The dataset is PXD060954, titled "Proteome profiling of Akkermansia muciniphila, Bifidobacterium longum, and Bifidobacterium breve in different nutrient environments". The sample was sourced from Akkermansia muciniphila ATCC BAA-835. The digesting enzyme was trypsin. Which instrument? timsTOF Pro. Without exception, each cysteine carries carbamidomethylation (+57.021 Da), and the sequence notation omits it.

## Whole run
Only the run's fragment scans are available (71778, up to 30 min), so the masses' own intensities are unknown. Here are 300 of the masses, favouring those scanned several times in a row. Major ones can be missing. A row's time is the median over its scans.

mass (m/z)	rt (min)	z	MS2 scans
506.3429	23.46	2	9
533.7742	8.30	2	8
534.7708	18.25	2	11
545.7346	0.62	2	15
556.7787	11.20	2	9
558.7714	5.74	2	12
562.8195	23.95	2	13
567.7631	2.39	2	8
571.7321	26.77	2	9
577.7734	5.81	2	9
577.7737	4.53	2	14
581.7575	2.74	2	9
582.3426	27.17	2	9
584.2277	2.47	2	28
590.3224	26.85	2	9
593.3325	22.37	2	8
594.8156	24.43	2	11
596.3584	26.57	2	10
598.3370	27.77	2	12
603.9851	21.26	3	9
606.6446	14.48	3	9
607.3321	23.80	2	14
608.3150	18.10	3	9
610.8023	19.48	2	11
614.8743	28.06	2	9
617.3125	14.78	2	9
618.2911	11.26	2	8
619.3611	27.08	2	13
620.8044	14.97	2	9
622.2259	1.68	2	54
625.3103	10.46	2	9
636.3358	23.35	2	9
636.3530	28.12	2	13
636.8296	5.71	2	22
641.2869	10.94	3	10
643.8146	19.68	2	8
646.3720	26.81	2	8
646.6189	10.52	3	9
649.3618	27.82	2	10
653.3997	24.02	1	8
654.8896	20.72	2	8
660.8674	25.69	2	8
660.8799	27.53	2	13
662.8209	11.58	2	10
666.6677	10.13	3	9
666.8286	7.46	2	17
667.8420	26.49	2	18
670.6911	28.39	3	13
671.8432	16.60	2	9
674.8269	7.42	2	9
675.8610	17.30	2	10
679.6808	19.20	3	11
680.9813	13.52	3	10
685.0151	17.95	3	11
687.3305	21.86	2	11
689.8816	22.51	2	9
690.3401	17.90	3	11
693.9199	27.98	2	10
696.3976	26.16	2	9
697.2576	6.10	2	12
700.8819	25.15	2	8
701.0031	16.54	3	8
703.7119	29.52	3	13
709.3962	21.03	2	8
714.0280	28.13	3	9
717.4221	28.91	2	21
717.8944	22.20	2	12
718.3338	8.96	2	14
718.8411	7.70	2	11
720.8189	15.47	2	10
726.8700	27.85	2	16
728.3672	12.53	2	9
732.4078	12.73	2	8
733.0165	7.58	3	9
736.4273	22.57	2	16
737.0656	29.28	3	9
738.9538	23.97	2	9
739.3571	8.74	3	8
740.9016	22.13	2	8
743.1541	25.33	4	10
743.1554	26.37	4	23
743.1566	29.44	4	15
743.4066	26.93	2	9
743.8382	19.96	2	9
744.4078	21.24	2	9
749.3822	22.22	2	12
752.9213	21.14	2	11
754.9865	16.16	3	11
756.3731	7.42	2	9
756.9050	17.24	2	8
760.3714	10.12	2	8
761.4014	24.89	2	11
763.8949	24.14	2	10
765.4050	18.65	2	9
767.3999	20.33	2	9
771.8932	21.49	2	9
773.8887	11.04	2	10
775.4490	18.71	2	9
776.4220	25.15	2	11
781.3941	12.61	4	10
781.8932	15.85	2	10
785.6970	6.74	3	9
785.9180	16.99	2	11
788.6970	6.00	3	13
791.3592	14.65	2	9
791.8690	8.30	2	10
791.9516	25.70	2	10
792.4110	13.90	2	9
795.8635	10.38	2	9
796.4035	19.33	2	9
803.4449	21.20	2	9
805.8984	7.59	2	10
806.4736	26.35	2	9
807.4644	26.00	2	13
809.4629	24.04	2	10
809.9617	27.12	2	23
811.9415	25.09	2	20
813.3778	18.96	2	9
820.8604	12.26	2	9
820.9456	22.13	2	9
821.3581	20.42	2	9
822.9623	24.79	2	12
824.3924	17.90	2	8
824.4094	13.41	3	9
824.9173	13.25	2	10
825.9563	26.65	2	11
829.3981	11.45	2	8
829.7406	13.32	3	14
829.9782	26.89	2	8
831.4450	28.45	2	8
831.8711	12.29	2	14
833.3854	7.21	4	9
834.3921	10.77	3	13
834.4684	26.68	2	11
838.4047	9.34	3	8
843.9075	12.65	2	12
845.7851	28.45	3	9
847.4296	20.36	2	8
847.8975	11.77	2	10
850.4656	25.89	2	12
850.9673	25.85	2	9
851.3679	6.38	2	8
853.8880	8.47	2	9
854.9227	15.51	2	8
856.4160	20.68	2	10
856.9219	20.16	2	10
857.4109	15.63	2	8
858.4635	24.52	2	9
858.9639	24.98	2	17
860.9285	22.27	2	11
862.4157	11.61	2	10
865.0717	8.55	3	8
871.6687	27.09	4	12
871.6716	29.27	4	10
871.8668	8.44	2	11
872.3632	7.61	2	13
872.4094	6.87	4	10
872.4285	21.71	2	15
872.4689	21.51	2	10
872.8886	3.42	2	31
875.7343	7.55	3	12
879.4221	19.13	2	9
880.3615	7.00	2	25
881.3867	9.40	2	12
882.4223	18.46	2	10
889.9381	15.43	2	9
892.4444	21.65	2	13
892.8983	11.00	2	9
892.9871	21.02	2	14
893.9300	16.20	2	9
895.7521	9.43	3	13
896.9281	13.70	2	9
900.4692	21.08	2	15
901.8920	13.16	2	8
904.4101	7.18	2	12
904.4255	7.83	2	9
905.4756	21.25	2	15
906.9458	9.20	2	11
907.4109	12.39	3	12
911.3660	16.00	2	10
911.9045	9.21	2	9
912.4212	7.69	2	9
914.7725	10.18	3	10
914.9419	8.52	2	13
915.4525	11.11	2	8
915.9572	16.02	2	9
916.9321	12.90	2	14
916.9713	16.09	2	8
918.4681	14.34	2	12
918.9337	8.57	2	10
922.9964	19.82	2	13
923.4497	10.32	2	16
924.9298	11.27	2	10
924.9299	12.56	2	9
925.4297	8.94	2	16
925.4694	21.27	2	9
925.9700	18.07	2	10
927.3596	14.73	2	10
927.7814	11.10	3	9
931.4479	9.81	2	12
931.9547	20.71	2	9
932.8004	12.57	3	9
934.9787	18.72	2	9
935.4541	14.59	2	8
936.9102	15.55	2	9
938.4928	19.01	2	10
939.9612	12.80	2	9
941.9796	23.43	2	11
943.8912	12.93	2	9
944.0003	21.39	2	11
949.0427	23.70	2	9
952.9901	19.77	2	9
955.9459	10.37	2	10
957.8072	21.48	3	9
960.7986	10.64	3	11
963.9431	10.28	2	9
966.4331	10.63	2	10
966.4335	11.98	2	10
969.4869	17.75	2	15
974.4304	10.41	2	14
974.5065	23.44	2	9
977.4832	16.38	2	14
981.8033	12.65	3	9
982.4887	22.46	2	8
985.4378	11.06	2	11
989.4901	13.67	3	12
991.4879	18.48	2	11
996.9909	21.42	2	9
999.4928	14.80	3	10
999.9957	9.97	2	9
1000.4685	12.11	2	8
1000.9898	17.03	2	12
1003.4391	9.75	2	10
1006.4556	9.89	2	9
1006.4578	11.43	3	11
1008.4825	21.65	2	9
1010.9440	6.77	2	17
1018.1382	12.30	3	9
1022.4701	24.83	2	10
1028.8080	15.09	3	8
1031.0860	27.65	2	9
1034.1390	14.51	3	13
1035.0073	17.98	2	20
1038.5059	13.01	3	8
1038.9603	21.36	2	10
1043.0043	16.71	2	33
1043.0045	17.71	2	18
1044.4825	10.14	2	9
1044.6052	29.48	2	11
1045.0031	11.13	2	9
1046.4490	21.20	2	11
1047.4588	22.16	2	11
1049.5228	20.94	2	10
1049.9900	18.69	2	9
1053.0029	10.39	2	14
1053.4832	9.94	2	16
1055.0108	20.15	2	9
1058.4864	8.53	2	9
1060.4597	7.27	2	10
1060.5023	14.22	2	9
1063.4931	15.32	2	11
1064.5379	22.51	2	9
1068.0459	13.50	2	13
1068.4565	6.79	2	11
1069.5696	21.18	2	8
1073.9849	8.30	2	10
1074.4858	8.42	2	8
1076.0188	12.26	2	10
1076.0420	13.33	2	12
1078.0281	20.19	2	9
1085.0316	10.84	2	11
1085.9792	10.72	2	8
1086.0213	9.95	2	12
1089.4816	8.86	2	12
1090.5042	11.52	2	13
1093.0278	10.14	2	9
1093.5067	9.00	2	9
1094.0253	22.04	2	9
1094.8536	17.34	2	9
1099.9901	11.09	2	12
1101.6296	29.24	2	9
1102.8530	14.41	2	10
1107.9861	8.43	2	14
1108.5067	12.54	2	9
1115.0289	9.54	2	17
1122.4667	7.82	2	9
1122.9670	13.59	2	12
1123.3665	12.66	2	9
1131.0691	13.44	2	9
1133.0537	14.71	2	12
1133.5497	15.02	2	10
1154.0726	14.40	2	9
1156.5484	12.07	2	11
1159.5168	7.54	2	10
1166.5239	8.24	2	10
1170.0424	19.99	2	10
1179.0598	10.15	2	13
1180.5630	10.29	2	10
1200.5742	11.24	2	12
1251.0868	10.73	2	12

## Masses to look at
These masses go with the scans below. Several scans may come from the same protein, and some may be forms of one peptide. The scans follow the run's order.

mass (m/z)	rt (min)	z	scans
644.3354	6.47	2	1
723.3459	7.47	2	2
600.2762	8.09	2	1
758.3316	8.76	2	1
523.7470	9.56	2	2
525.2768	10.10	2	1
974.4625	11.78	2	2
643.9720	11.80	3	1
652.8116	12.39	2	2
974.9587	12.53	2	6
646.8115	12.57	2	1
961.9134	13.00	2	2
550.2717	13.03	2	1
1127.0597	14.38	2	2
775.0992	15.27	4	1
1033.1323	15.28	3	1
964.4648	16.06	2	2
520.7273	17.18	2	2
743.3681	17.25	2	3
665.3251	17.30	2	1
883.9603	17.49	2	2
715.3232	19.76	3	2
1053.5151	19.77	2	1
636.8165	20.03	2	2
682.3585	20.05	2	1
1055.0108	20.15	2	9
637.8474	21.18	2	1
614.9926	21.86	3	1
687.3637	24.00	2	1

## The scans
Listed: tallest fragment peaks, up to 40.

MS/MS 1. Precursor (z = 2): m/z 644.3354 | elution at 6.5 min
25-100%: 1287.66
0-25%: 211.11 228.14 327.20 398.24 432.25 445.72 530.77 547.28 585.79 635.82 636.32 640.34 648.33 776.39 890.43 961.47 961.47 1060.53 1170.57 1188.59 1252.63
Peak identities: parent = 1287.66 | y10 = 1188.59 | y9 = 1060.53 | y8 = 961.47 | y10-H2O = 1170.57 | y7 = 890.43 | y9 2+ = 530.77 | b3 = 327.20 | y3 = 432.25 | parent-NH3 2+ M+1 = 636.32 | y10-H2O 2+ = 585.79 | y5 = 648.33 | parent-NH3 2+ = 635.82 | y7 2+ = 445.72 | y4 = 547.28 | y6 = 776.39 | b4 = 398.24 | b2-NH3 = 211.11 | b6 = 640.34
Candidate: VQVANQTDKER [0.99]
Source protein: Glycoside hydrolase family 2 sugar binding (Amuc_0539, B2UP07)

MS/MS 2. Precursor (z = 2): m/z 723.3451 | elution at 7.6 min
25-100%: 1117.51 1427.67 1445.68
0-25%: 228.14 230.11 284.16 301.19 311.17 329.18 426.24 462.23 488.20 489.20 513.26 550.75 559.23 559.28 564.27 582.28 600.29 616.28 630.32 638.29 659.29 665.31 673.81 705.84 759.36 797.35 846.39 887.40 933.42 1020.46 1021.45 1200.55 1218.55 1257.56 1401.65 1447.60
Peak identities: parent = 1445.68 | y11 = 1117.51 | b4 = 329.18 | y6 = 630.32 | y13-H2O = 1257.56 | y5 = 559.28 | y14 2+ = 673.81 | y8 = 846.39 | y12 = 1218.55 | b4-H2O = 311.17 | y13 2+ = 638.29 | y7 = 759.36 | a4 = 301.19 | b3 = 228.14 | y9 = 933.42 | b10 = 887.40 | y12-H2O = 1200.55 | b7 = 600.29 | y4 = 462.23 | y14-NH3 2+ = 665.31 | b7-H2O = 582.28 | y10 = 1020.46 | internal PSSSE = 488.20 | y11-NH3 2+ = 550.75 | b5 = 426.24 | internal AGT = 230.11 | b6 = 513.26
Candidate: VAGTPSSSEAPASER [0.99]
Source protein: Glycoside hydrolase family 2 sugar binding (Amuc_0539, B2UP07)

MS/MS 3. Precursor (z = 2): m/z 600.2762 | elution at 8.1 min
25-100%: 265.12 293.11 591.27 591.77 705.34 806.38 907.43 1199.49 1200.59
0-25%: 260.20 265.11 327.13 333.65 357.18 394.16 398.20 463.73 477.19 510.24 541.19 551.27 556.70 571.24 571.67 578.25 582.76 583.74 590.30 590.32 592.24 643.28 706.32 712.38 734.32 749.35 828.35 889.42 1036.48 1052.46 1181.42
Peak identities: y8 = 806.38 | y7 = 705.34 | a2 = 265.12 | parent-H2O 2+ = 591.27 | b2 = 293.11 | y9-H2O = 889.42 | y10 = 1036.48 | b4-H2O = 477.19 | y6 = 590.32 | b3 = 394.16
Candidate: YETTDDGSIAK [0.99]
Source protein: 1,4-dihydroxy-2-naphthoyl-CoA synthase (menB, A0A2N8HG40)

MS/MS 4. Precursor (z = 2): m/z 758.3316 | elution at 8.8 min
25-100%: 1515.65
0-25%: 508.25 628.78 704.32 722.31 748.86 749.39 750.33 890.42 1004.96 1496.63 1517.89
Peak identities: no ion series assigned
Candidate: no reliable match

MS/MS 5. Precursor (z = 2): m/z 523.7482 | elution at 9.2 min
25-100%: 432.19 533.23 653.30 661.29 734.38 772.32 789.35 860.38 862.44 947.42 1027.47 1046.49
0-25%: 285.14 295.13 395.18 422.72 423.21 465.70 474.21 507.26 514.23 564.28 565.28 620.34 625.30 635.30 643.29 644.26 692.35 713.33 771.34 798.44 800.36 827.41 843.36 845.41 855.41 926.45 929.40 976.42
Peak identities: y7 = 860.38 | y8 = 947.42 | y6 = 789.35 | y5 = 661.29 | parent = 1046.49 | y4 = 533.23 | y3 = 432.19 | y6-NH3 = 772.32 | y5-NH3 = 644.26 | y7-NH3 = 843.36 | y6 2+ = 395.18 | y8 2+ = 474.21 | y6-H2O = 771.34 | y5-H2O = 643.29 | y8-NH3 2+ = 465.70 | y8-H2O = 929.40 | y2 = 295.13
Candidate: VSAQQTHFE [0.99]
Source protein: Glycoside hydrolase family 2 sugar binding (Amuc_0539, B2UP07)

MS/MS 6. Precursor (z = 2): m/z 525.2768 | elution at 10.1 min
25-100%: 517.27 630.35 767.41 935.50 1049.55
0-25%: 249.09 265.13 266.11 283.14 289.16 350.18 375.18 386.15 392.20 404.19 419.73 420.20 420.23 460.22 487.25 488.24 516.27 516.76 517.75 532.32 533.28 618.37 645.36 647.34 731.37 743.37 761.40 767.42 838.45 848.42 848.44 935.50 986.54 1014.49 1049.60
Peak identities: parent = 1049.55 | y5 = 630.35 | y8 = 935.50 | y4 = 517.27 | y6 = 767.42 | y2 = 289.16 | y7 = 838.45 | parent-NH3 2+ = 516.76 | b7 = 761.40 | b4 = 420.20 | a4 = 392.20 | y3 = 404.19 | y7 2+ = 419.73 | b3 = 283.14 | b3-NH3 = 266.11 | b5 = 533.28 | internal PAHLL = 532.32 | parent-H2O 2+ = 516.27 | b3-H2O = 265.13
Candidate: NPAHLLDNR [0.99]
Source protein: Glycoside hydrolase family 2 sugar binding (Amuc_0539, B2UP07)

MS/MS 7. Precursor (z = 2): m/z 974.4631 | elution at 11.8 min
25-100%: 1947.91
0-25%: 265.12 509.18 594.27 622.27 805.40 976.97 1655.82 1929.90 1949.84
Peak identities: parent = 1947.91 | b4 = 509.18 | y8 = 805.40 | a2 = 265.12 | y15 = 1655.82 | b5 = 622.27
Candidate: EYTDIKYETTDNGSIAK [0.90]
Source protein: a variant or close relative of 1,4-dihydroxy-2-naphthoyl-CoA synthase (menB, A0A2N8HG40)

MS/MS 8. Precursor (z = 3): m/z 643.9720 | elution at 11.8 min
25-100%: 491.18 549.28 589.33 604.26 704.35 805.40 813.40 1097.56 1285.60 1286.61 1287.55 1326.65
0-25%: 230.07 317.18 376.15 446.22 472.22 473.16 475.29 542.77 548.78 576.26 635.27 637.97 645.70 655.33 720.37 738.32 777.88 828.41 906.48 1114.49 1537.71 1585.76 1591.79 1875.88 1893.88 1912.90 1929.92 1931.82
Peak identities: y12 = 1326.65 | b5 = 604.26 | y8 = 805.40 | y7 = 704.35 | b4 = 491.18 | y6 = 589.33 | a5 = 576.26 | y5 = 475.29 | y14 2+ = 777.88 | y13 2+ = 720.37 | parent-H2O 3+ = 637.97 | b3 = 376.15 | y15 2+ = 828.41
Candidate: [-18.0106]-EYTDIKYETTDNGSIAK [0.75] or other [0.25]
Source protein: a variant or close relative of 1,4-dihydroxy-2-naphthoyl-CoA synthase (menB, A0A2N8HG40), if the peptide is right

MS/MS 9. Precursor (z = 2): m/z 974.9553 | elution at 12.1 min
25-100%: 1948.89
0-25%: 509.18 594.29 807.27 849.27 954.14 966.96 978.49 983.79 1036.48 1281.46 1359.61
Peak identities: parent = 1948.89 | b4 = 509.18 | y10 = 1036.48 | b11 = 1359.61
Candidate: EYTDIKYETTDDGSIAK [0.60] or other [0.40]
Source protein: 1,4-dihydroxy-2-naphthoyl-CoA synthase (menB, A0A2N8HG40), if the peptide is right

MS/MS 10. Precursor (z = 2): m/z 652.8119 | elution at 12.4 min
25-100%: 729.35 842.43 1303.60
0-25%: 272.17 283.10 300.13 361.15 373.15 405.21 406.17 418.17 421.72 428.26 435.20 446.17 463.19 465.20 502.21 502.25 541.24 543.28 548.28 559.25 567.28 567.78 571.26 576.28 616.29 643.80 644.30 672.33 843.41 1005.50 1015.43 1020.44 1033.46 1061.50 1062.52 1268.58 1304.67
Peak identities: y7 = 729.35 | y8 = 842.43 | b5-NH3 = 446.17 | b5 = 463.19 | y9 = 1005.50 | y10 = 1062.52 | a5 = 435.20 | b6 = 576.28 | b6-NH3 = 559.25 | y6 = 672.33 | a6 = 548.28 | y2 = 272.17 | y4 = 428.26 | parent-NH3 2+ = 644.30 | y5 = 543.28 | parent-H2O 2+ = 643.80 | b4 = 300.13 | b4-NH3 = 283.10 | internal NAGY = 406.17 | y11 2+ M+1 = 567.78 | b11 = 1033.46 | y11 2+ = 567.28 | b11-H2O = 1015.43 | internal AGYI = 405.21 | y8 2+ = 421.72
Candidate: GNAGYIGEDGVPR [0.98]
Source protein: 1,4-dihydroxy-2-naphthoyl-CoA synthase (menB, A0A2N8HG40)

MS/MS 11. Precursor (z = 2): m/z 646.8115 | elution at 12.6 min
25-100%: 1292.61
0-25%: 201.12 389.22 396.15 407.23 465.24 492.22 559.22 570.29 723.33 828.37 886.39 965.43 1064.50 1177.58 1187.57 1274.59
Peak identities: parent = 1292.61 | y7 = 965.43 | y8 = 1064.50 | b7 = 886.39 | y3 = 407.23 | y6 = 828.37 | b6 = 723.33 | internal HEEY = 559.22 | y4 = 570.29 | b4 = 465.24 | a2 = 201.12 | y3-H2O = 389.22 | b8 2+ = 492.22 | y9 = 1177.58 | internal HEE = 396.15
Candidate: DLVHEEYPYK [0.99]
Source protein: Glycoside hydrolase family 2 sugar binding (Amuc_0539, B2UP07)

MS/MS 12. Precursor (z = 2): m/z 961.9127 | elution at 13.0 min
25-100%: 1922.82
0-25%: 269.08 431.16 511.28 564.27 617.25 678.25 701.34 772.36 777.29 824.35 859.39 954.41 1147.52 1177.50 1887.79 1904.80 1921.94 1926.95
Peak identities: parent = 1922.82 | y6 = 701.34 | b4-H2O = 431.16 | y7 = 772.36 | y8 = 859.39 | b7 = 777.29 | y5 = 564.27
Candidate: EFGDNVDTWSAHNSTSR [0.90]
Source protein: Glycoside hydrolase family 2 sugar binding (Amuc_0539, B2UP07)

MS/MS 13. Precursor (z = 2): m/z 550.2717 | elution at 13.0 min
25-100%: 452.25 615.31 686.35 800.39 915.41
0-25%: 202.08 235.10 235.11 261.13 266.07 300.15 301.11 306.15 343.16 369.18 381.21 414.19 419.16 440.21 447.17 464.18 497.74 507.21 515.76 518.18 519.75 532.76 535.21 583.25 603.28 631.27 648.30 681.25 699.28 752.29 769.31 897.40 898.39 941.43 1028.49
Peak identities: no ion series assigned
Candidate: none found

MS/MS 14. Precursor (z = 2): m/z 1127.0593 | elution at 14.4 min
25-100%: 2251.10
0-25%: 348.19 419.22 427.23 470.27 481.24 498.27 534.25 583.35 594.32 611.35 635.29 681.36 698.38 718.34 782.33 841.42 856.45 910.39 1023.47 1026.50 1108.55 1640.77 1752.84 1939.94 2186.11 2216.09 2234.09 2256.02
Peak identities: no ion series assigned
Candidate: unassigned
Seems to contain ions of: AQLNAISGTGNVTIQM[+15.9949]TDASNK (2+), giving y3 = 348.19 | y4 = 419.22 | b4 = 427.23 | b5 = 498.27 | y5 = 534.25 | b6 = 611.35 | b7 = 698.38 | y7 = 782.33 | b9 = 856.45 | y8 = 910.39 | y9 = 1023.47 | y17 = 1752.84

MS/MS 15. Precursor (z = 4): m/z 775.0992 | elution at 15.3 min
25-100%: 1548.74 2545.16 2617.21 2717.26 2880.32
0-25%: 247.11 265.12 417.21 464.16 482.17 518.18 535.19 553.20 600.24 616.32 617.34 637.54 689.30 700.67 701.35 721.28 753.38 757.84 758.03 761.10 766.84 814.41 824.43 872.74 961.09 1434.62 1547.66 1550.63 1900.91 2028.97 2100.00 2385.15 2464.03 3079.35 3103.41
Peak identities: y25 = 2717.26 | y26 = 2880.32 | y23 = 2545.16 | y19 = 2100.00 | y18 = 2028.97 | y6 = 616.32 | y19 3+ = 700.67 | y22 = 2385.15 | b4 = 482.17 | b22-H2O = 2464.03 | y17 = 1900.91 | b4-H2O = 464.16 | y7 = 753.38 | b5-H2O = 535.19 | y24 3+ = 872.74 | b5 = 553.20 | y8 = 824.43
Candidate: GCYTACDAVAQGSQHYEVLYAHPVTGDK [0.90]
Source protein: Glycoside hydrolase family 2 sugar binding (Amuc_0539, B2UP07)

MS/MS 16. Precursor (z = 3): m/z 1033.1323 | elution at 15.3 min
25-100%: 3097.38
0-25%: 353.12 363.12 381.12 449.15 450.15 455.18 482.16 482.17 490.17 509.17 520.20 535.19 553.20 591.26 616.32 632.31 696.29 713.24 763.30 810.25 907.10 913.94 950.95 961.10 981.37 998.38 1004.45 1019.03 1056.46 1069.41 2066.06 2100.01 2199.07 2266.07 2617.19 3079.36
The same neutral mass as scan 15, in a different charge state and at about the same time. Shared peaks include that scan's b4, b5, y6 and y19.
Peak identities: parent = 3097.38 | y19 = 2100.01 | b5 = 553.20 | y6 = 616.32 | b9 = 998.38 | y20 = 2199.07 | b4 = 482.17 | b3 = 381.12 | y17 2+ = 950.95 | y16-NH3 2+ = 913.94 | b3-H2O = 363.12 | b5-H2O = 535.19 | b6 = 713.24 | a3 = 353.12 | b7-H2O = 810.25 | b10 = 1069.41
Candidate: GCYTACDAVAQGSQHYEVLYAHPVTGDK [0.90]
Source protein: Glycoside hydrolase family 2 sugar binding (Amuc_0539, B2UP07)

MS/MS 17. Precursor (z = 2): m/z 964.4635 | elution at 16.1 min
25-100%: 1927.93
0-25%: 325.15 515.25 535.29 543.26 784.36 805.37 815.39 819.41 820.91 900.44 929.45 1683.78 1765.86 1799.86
Peak identities: no ion series assigned
Candidate: no reliable match

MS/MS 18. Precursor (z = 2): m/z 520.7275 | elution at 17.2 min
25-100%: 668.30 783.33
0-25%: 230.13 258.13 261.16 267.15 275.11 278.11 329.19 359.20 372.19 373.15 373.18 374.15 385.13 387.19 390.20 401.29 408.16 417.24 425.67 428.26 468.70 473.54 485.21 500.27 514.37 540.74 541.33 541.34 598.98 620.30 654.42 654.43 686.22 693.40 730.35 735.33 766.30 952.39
Peak identities: y6 = 783.33 | y5 = 668.30 | y7-NH3 = 952.39 | y2 = 261.16 | y3-H2O = 372.19 | y7 2+ = 485.21 | a2 = 230.13 | b2 = 258.13 | b3 = 373.15 | y3 = 390.20 | y6-NH3 = 766.30
Candidate: AWDFMENK [0.99]
Source protein: Glycoside hydrolase family 2 sugar binding (Amuc_0539, B2UP07)

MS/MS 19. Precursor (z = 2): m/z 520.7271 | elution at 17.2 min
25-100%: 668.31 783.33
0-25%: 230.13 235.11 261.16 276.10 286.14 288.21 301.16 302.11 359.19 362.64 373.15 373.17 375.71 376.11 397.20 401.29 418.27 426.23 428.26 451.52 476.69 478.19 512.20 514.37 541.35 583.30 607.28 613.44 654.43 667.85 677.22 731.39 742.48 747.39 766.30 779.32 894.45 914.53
Same precursor as scan 18 and at about the same time. Recurring here: scan 18's b3, y2, y5 and y6.
Peak identities: y6 = 783.33 | y5 = 668.31 | y7-NH3 2+ = 476.69 | y3-NH3 = 373.17 | b3 = 373.15 | y2 = 261.16 | y6-NH3 = 766.30 | a2 = 230.13 | internal WD = 302.11
Candidate: AWDFMENK [0.85] or other [0.15]
Source protein: Glycoside hydrolase family 2 sugar binding (Amuc_0539, B2UP07)

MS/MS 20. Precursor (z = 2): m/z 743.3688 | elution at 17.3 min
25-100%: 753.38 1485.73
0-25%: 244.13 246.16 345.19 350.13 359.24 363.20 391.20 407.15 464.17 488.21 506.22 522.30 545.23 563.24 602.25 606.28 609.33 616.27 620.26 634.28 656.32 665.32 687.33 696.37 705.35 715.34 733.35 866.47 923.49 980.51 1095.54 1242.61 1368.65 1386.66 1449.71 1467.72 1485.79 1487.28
Peak identities: parent = 1485.73 | y7 = 753.38 | b8 = 733.35 | y10 = 980.51 | b5 = 506.22 | y11 = 1095.54 | y8 = 866.47 | y14 = 1386.66 | y6 = 696.37 | y9 = 923.49 | y12 = 1242.61 | y5 = 609.33 | a4 = 363.20 | b8-H2O = 715.34 | a8 = 705.35 | b5-H2O = 488.21 | internal GSFD = 407.15 | y13 2+ = 665.32 | b7-H2O = 602.25 | y4 = 522.30 | b6-H2O = 545.23 | b7 = 620.26 | b3 = 244.13 | y3 = 359.24 | y14-H2O = 1368.65 | internal SFD = 350.13 | y13-H2O 2+ = 656.32 | b4 = 391.20 | y2 = 246.16 | b6 = 563.24
Candidate: VGSFDGGLGSSYLAR [0.99]
Source protein: 1,4-dihydroxy-2-naphthoyl-CoA synthase (menB, A0A2N8HG40)

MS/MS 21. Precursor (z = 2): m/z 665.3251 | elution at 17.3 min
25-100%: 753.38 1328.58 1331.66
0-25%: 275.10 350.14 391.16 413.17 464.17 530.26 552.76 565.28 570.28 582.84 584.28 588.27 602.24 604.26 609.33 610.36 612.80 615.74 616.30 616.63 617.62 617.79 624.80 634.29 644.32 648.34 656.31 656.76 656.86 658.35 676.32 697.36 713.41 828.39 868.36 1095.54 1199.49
Relative to scan 20, this peptide measures about 156.09 Da lighter. The peaks in common include that scan's y5, y7 and y11. Moved by the same mass: scan 20's b5 to 350.14 (b3 here), b7 to 464.17 (b5 here).
Peak identities: y7 = 753.38 | parent-H2O 2+ = 656.31 | b5 = 464.17 | b3 = 350.14 | y5 = 609.33 | y11 = 1095.54 | b7 = 634.29 | y12-H2O 2+ = 612.80
Candidate: SFDGGLGSSYLAR [0.99]
Source protein: 1,4-dihydroxy-2-naphthoyl-CoA synthase (menB, A0A2N8HG40)

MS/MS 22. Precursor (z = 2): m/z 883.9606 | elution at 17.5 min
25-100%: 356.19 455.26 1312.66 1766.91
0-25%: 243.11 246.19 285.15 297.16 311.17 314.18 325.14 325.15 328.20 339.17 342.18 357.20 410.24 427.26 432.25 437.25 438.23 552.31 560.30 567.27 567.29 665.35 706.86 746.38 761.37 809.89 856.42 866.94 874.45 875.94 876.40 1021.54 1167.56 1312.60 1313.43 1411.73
Peak identities: parent = 1766.91 | b5 = 455.26 | y11 = 1312.66 | b4 = 356.19 | a5 = 427.26 | b5-NH3 = 438.23 | y7 = 874.45 | y6 = 746.38 | b3 = 285.15 | y12 = 1411.73 | internal NNL = 342.18 | internal PNNLQ = 567.29 | b4-NH3 = 339.17 | b5-H2O = 437.25 | y4 = 432.25 | b6 = 552.31 | internal VPN = 311.17 | y5 = 560.30 | b10 = 1021.54
Candidate: LGNAVPNNLQWQDAVK [0.99]
Source protein: Glycoside hydrolase family 2 sugar binding (Amuc_0539, B2UP07)

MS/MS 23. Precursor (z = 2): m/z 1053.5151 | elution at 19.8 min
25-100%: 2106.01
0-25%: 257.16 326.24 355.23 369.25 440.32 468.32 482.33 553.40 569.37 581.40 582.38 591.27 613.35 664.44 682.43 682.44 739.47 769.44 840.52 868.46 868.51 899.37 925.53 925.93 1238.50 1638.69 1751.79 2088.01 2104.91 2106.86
Peak identities: parent = 2106.01 | b6 = 581.40 | b7 = 682.44 | b5 = 468.32 | b9 = 868.51 | b4 = 355.23 | y12 = 1238.50 | y6 = 591.27 | b10 = 925.53 | y17 = 1751.79 | b7-H2O = 664.44 | b8 = 739.47 | a6 = 553.40 | y16 = 1638.69 | internal VIL = 326.24 | a9 = 840.52 | a5 = 440.32 | y18 2+ = 925.93
Candidate: VGVVILTGEGPDAFCSGGDQK [0.90]
Source protein: 1,4-dihydroxy-2-naphthoyl-CoA synthase (menB, A0A2N8HG40)

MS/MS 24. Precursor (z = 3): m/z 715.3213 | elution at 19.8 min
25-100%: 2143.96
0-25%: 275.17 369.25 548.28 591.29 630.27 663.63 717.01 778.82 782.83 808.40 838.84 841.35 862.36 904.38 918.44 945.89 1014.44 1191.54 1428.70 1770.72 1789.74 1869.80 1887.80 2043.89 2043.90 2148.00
Peak identities: parent = 2143.96 | b19 = 1869.80 | y2 = 275.17 | y17 = 1789.74 | y16 2+ = 838.84 | y20-NH3 2+ = 1014.44 | y18 3+ = 630.27
Candidate: VGVVILTGEGPDAFCSGGDQK + a calcium ion in place of two protons (+37.947 Da) (site open) [0.30] or other [0.70]
Source protein: 1,4-dihydroxy-2-naphthoyl-CoA synthase (menB, A0A2N8HG40), if the peptide is right

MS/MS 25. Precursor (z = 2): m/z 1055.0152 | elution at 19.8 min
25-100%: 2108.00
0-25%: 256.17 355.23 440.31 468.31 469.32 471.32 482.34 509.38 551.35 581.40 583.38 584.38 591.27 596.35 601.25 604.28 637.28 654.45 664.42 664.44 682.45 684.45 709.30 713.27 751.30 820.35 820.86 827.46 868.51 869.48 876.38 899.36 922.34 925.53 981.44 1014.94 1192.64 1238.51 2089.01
Peak identities: y7 = 751.30 | b6 = 581.40 | y17 2+ = 876.38 | b5 = 468.31 | b9 = 868.51 | b7 = 682.45 | y12 = 1238.51 | y6 = 591.27 | b3 = 256.17 | b7-H2O = 664.44 | b4 = 355.23 | b10 = 925.53 | a7 = 654.45
Candidate: VGVVILTGEGPDAFCSGGDQK selected as M+3 [0.90]
Source protein: 1,4-dihydroxy-2-naphthoyl-CoA synthase (menB, A0A2N8HG40)

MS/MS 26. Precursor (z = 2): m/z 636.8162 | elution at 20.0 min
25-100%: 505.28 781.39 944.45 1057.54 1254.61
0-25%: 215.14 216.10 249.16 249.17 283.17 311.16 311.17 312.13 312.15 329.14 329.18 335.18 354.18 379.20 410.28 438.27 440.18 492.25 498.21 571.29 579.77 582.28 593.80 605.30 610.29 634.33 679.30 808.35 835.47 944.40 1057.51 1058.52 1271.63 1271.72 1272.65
Peak identities: y8 = 944.45 | y7 = 781.39 | y5 = 505.28 | y9 = 1057.54 | y6 = 634.33 | y3 = 335.18 | b3 = 329.18 | b4 = 492.25 | b2 = 216.10 | internal TL = 215.14 | b3-H2O = 311.17 | b7-NH3 = 808.35 | b3-NH3 = 312.15 | y10-NH3 2+ = 571.29
Candidate: NTLYFEGIMGK [0.99]
Source protein: Glycoside hydrolase family 2 sugar binding (Amuc_0539, B2UP07)

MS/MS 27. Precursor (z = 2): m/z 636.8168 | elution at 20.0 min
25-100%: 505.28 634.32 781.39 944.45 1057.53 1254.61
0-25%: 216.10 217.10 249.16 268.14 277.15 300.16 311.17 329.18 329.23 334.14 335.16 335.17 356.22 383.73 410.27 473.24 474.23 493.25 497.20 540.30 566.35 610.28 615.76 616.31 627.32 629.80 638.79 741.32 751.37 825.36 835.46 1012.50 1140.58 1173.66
Same precursor as scan 26 and at about the same time. Shared peaks include scan 26's b2, b3, y3, y5, y6, y7, y8 and y9.
Peak identities: y8 = 944.45 | y7 = 781.39 | y6 = 634.32 | y9 = 1057.53 | y5 = 505.28 | b3-H2O = 311.17 | b3 = 329.18 | y3 = 335.17 | b2 = 216.10 | internal FEG = 334.14 | internal EGI = 300.16 | internal YFEG = 497.20 | y6-H2O = 616.31 | internal LY = 277.15 | b4-H2O = 474.23
Candidate: NTLYFEGIMGK [0.99]
Source protein: Glycoside hydrolase family 2 sugar binding (Amuc_0539, B2UP07)

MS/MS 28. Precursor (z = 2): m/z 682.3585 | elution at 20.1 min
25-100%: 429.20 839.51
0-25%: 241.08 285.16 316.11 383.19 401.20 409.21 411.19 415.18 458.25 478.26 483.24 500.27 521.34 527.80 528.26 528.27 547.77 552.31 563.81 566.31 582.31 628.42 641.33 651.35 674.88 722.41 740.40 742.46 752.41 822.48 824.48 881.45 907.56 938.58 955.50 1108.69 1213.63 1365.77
Peak identities: b9 = 955.50 | b8 = 824.48 | b10 2+ = 527.80 | y11 2+ = 566.31 | y4 = 409.21 | b9 2+ = 478.26 | b4 = 458.25
Candidate: TMPKPVVAMVAGY [0.75] or other [0.25]
Source protein: 1,4-dihydroxy-2-naphthoyl-CoA synthase (menB, A0A2N8HG40), if the peptide is right

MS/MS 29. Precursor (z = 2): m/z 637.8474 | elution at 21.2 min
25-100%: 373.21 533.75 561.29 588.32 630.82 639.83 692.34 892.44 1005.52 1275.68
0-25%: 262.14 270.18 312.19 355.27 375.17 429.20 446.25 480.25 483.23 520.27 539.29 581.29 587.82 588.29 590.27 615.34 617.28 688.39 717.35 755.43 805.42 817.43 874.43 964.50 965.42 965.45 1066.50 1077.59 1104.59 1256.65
Peak identities: y8 = 892.44 | y9 = 1005.52 | y3 = 373.21 | b3 = 270.18 | y4 = 520.27 | y10 = 1104.59 | y8-H2O = 874.43 | b8 = 755.43 | y5-H2O = 615.34
Candidate: GLVLN[+0.9840]GSLFPEK [0.75] or other [0.25]
Source protein: Glycoside hydrolase family 2 sugar binding (Amuc_0539, B2UP07), if the peptide is right

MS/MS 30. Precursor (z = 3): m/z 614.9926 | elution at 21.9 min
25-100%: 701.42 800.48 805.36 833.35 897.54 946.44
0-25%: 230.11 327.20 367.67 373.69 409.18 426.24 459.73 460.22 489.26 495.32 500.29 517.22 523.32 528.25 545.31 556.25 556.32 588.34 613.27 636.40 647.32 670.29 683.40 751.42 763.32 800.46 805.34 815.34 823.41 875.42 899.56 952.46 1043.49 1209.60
Peak identities: b8 = 833.35 | y8 = 897.54 | y6 = 701.42 | b9 = 946.44 | a8 = 805.36 | y7 = 800.48 | b7 = 670.29 | y5 = 588.34 | b10 = 1043.49 | y4 = 489.26 | b6 = 613.27 | b4 = 409.18 | internal PVIVNL = 636.40 | y6-H2O = 683.40 | b5 = 556.25 | internal PVIVN = 523.32 | a5 = 528.25 | b8-H2O = 815.34 | internal IVN = 327.20
Candidate: AAEHFGGYLPVIVNLDK [0.99]
Source protein: Glycoside hydrolase family 2 sugar binding (Amuc_0539, B2UP07)

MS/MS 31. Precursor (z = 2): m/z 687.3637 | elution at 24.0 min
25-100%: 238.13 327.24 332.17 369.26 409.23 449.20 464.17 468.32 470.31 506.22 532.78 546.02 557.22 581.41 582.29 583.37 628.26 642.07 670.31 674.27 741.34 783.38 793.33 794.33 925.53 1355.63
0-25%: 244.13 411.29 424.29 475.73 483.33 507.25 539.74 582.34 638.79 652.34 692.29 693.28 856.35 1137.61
Relative to scan 23, this peptide measures about 732.30 Da lighter. Recurring here: that scan's b5, b6 and b10.
Peak identities: y5 = 506.22 | b5 = 468.32 | b6 = 581.41 | y8 = 793.33 | y4 = 449.20 | y7-H2O = 674.27 | b10 = 925.53 | b12 = 1137.61 | y7 = 692.29
Candidate: VGVVILTGEGPDAF [0.85] or other [0.15]
Source protein: 1,4-dihydroxy-2-naphthoyl-CoA synthase (menB, A0A2N8HG40)

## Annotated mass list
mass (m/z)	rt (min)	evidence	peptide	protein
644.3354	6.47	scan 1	VQVANQTDKER	Glycoside hydrolase family 2 sugar binding (B2UP07)
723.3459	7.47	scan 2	VAGTPSSSEAPASER	Glycoside hydrolase family 2 sugar binding (B2UP07)
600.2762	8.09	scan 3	YETTDDGSIAK	menB
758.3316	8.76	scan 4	unlabelled	-
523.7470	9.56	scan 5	VSAQQTHFE	Glycoside hydrolase family 2 sugar binding (B2UP07)
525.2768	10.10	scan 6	NPAHLLDNR	Glycoside hydrolase family 2 sugar binding (B2UP07)
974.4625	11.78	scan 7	EYTDIKYETTDNGSIAK	a variant or close relative of menB
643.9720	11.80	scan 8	[-18.0106]-EYTDIKYETTDNGSIAK (uncertain)	a variant or close relative of menB, if the peptide is right
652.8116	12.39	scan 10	GNAGYIGEDGVPR	menB
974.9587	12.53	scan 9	EYTDIKYETTDDGSIAK (uncertain)	menB, if the peptide is right
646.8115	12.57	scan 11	DLVHEEYPYK	Glycoside hydrolase family 2 sugar binding (B2UP07)
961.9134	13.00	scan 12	EFGDNVDTWSAHNSTSR	Glycoside hydrolase family 2 sugar binding (B2UP07)
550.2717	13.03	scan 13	unlabelled	-
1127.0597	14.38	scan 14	unlabelled	-
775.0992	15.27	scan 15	GCYTACDAVAQGSQHYEVLYAHPVTGDK	Glycoside hydrolase family 2 sugar binding (B2UP07)
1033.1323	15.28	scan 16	GCYTACDAVAQGSQHYEVLYAHPVTGDK	Glycoside hydrolase family 2 sugar binding (B2UP07)
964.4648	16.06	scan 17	unlabelled	-
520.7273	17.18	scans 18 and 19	AWDFMENK	Glycoside hydrolase family 2 sugar binding (B2UP07)
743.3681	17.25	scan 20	VGSFDGGLGSSYLAR	menB
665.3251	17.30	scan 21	SFDGGLGSSYLAR	menB
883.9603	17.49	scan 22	LGNAVPNNLQWQDAVK	Glycoside hydrolase family 2 sugar binding (B2UP07)
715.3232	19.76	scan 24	VGVVILTGEGPDAFCSGGDQK and a calcium ion in place of two protons (+37.947 Da), position not fixed by the fragments (only a guess)	menB, if the peptide is right
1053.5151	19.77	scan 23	VGVVILTGEGPDAFCSGGDQK	menB
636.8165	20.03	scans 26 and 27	NTLYFEGIMGK	Glycoside hydrolase family 2 sugar binding (B2UP07)
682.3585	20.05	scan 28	TMPKPVVAMVAGY (uncertain)	menB, if the peptide is right
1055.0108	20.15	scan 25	VGVVILTGEGPDAFCSGGDQK selected as M+3	menB
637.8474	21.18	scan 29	GLVLN[+0.9840]GSLFPEK (uncertain)	Glycoside hydrolase family 2 sugar binding (B2UP07), if the peptide is right
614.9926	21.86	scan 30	AAEHFGGYLPVIVNLDK	Glycoside hydrolase family 2 sugar binding (B2UP07)
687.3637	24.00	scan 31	VGVVILTGEGPDAF	menB

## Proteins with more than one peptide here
- Scans 1, 2, 5, 6, 11, 12, 15, 16, 18, 19, 22, 26, 27 and 30: 11 peptides of Glycoside hydrolase family 2 sugar binding (Amuc_0539, B2UP07). These scans cover residues 127-137, 147-163, 250-260, 330-338, 377-392, 481-518, 535-551, 698-705, 868-882 and 905-913 of its 913 residues. Scan 29 may belong here too.
- Scans 3, 7, 10, 20, 21, 23, 25 and 31: 7 peptides of 1,4-dihydroxy-2-naphthoyl-CoA synthase (menB, A0A2N8HG40) or of its close relatives. Scans 8, 9, 24 and 28 may belong here too.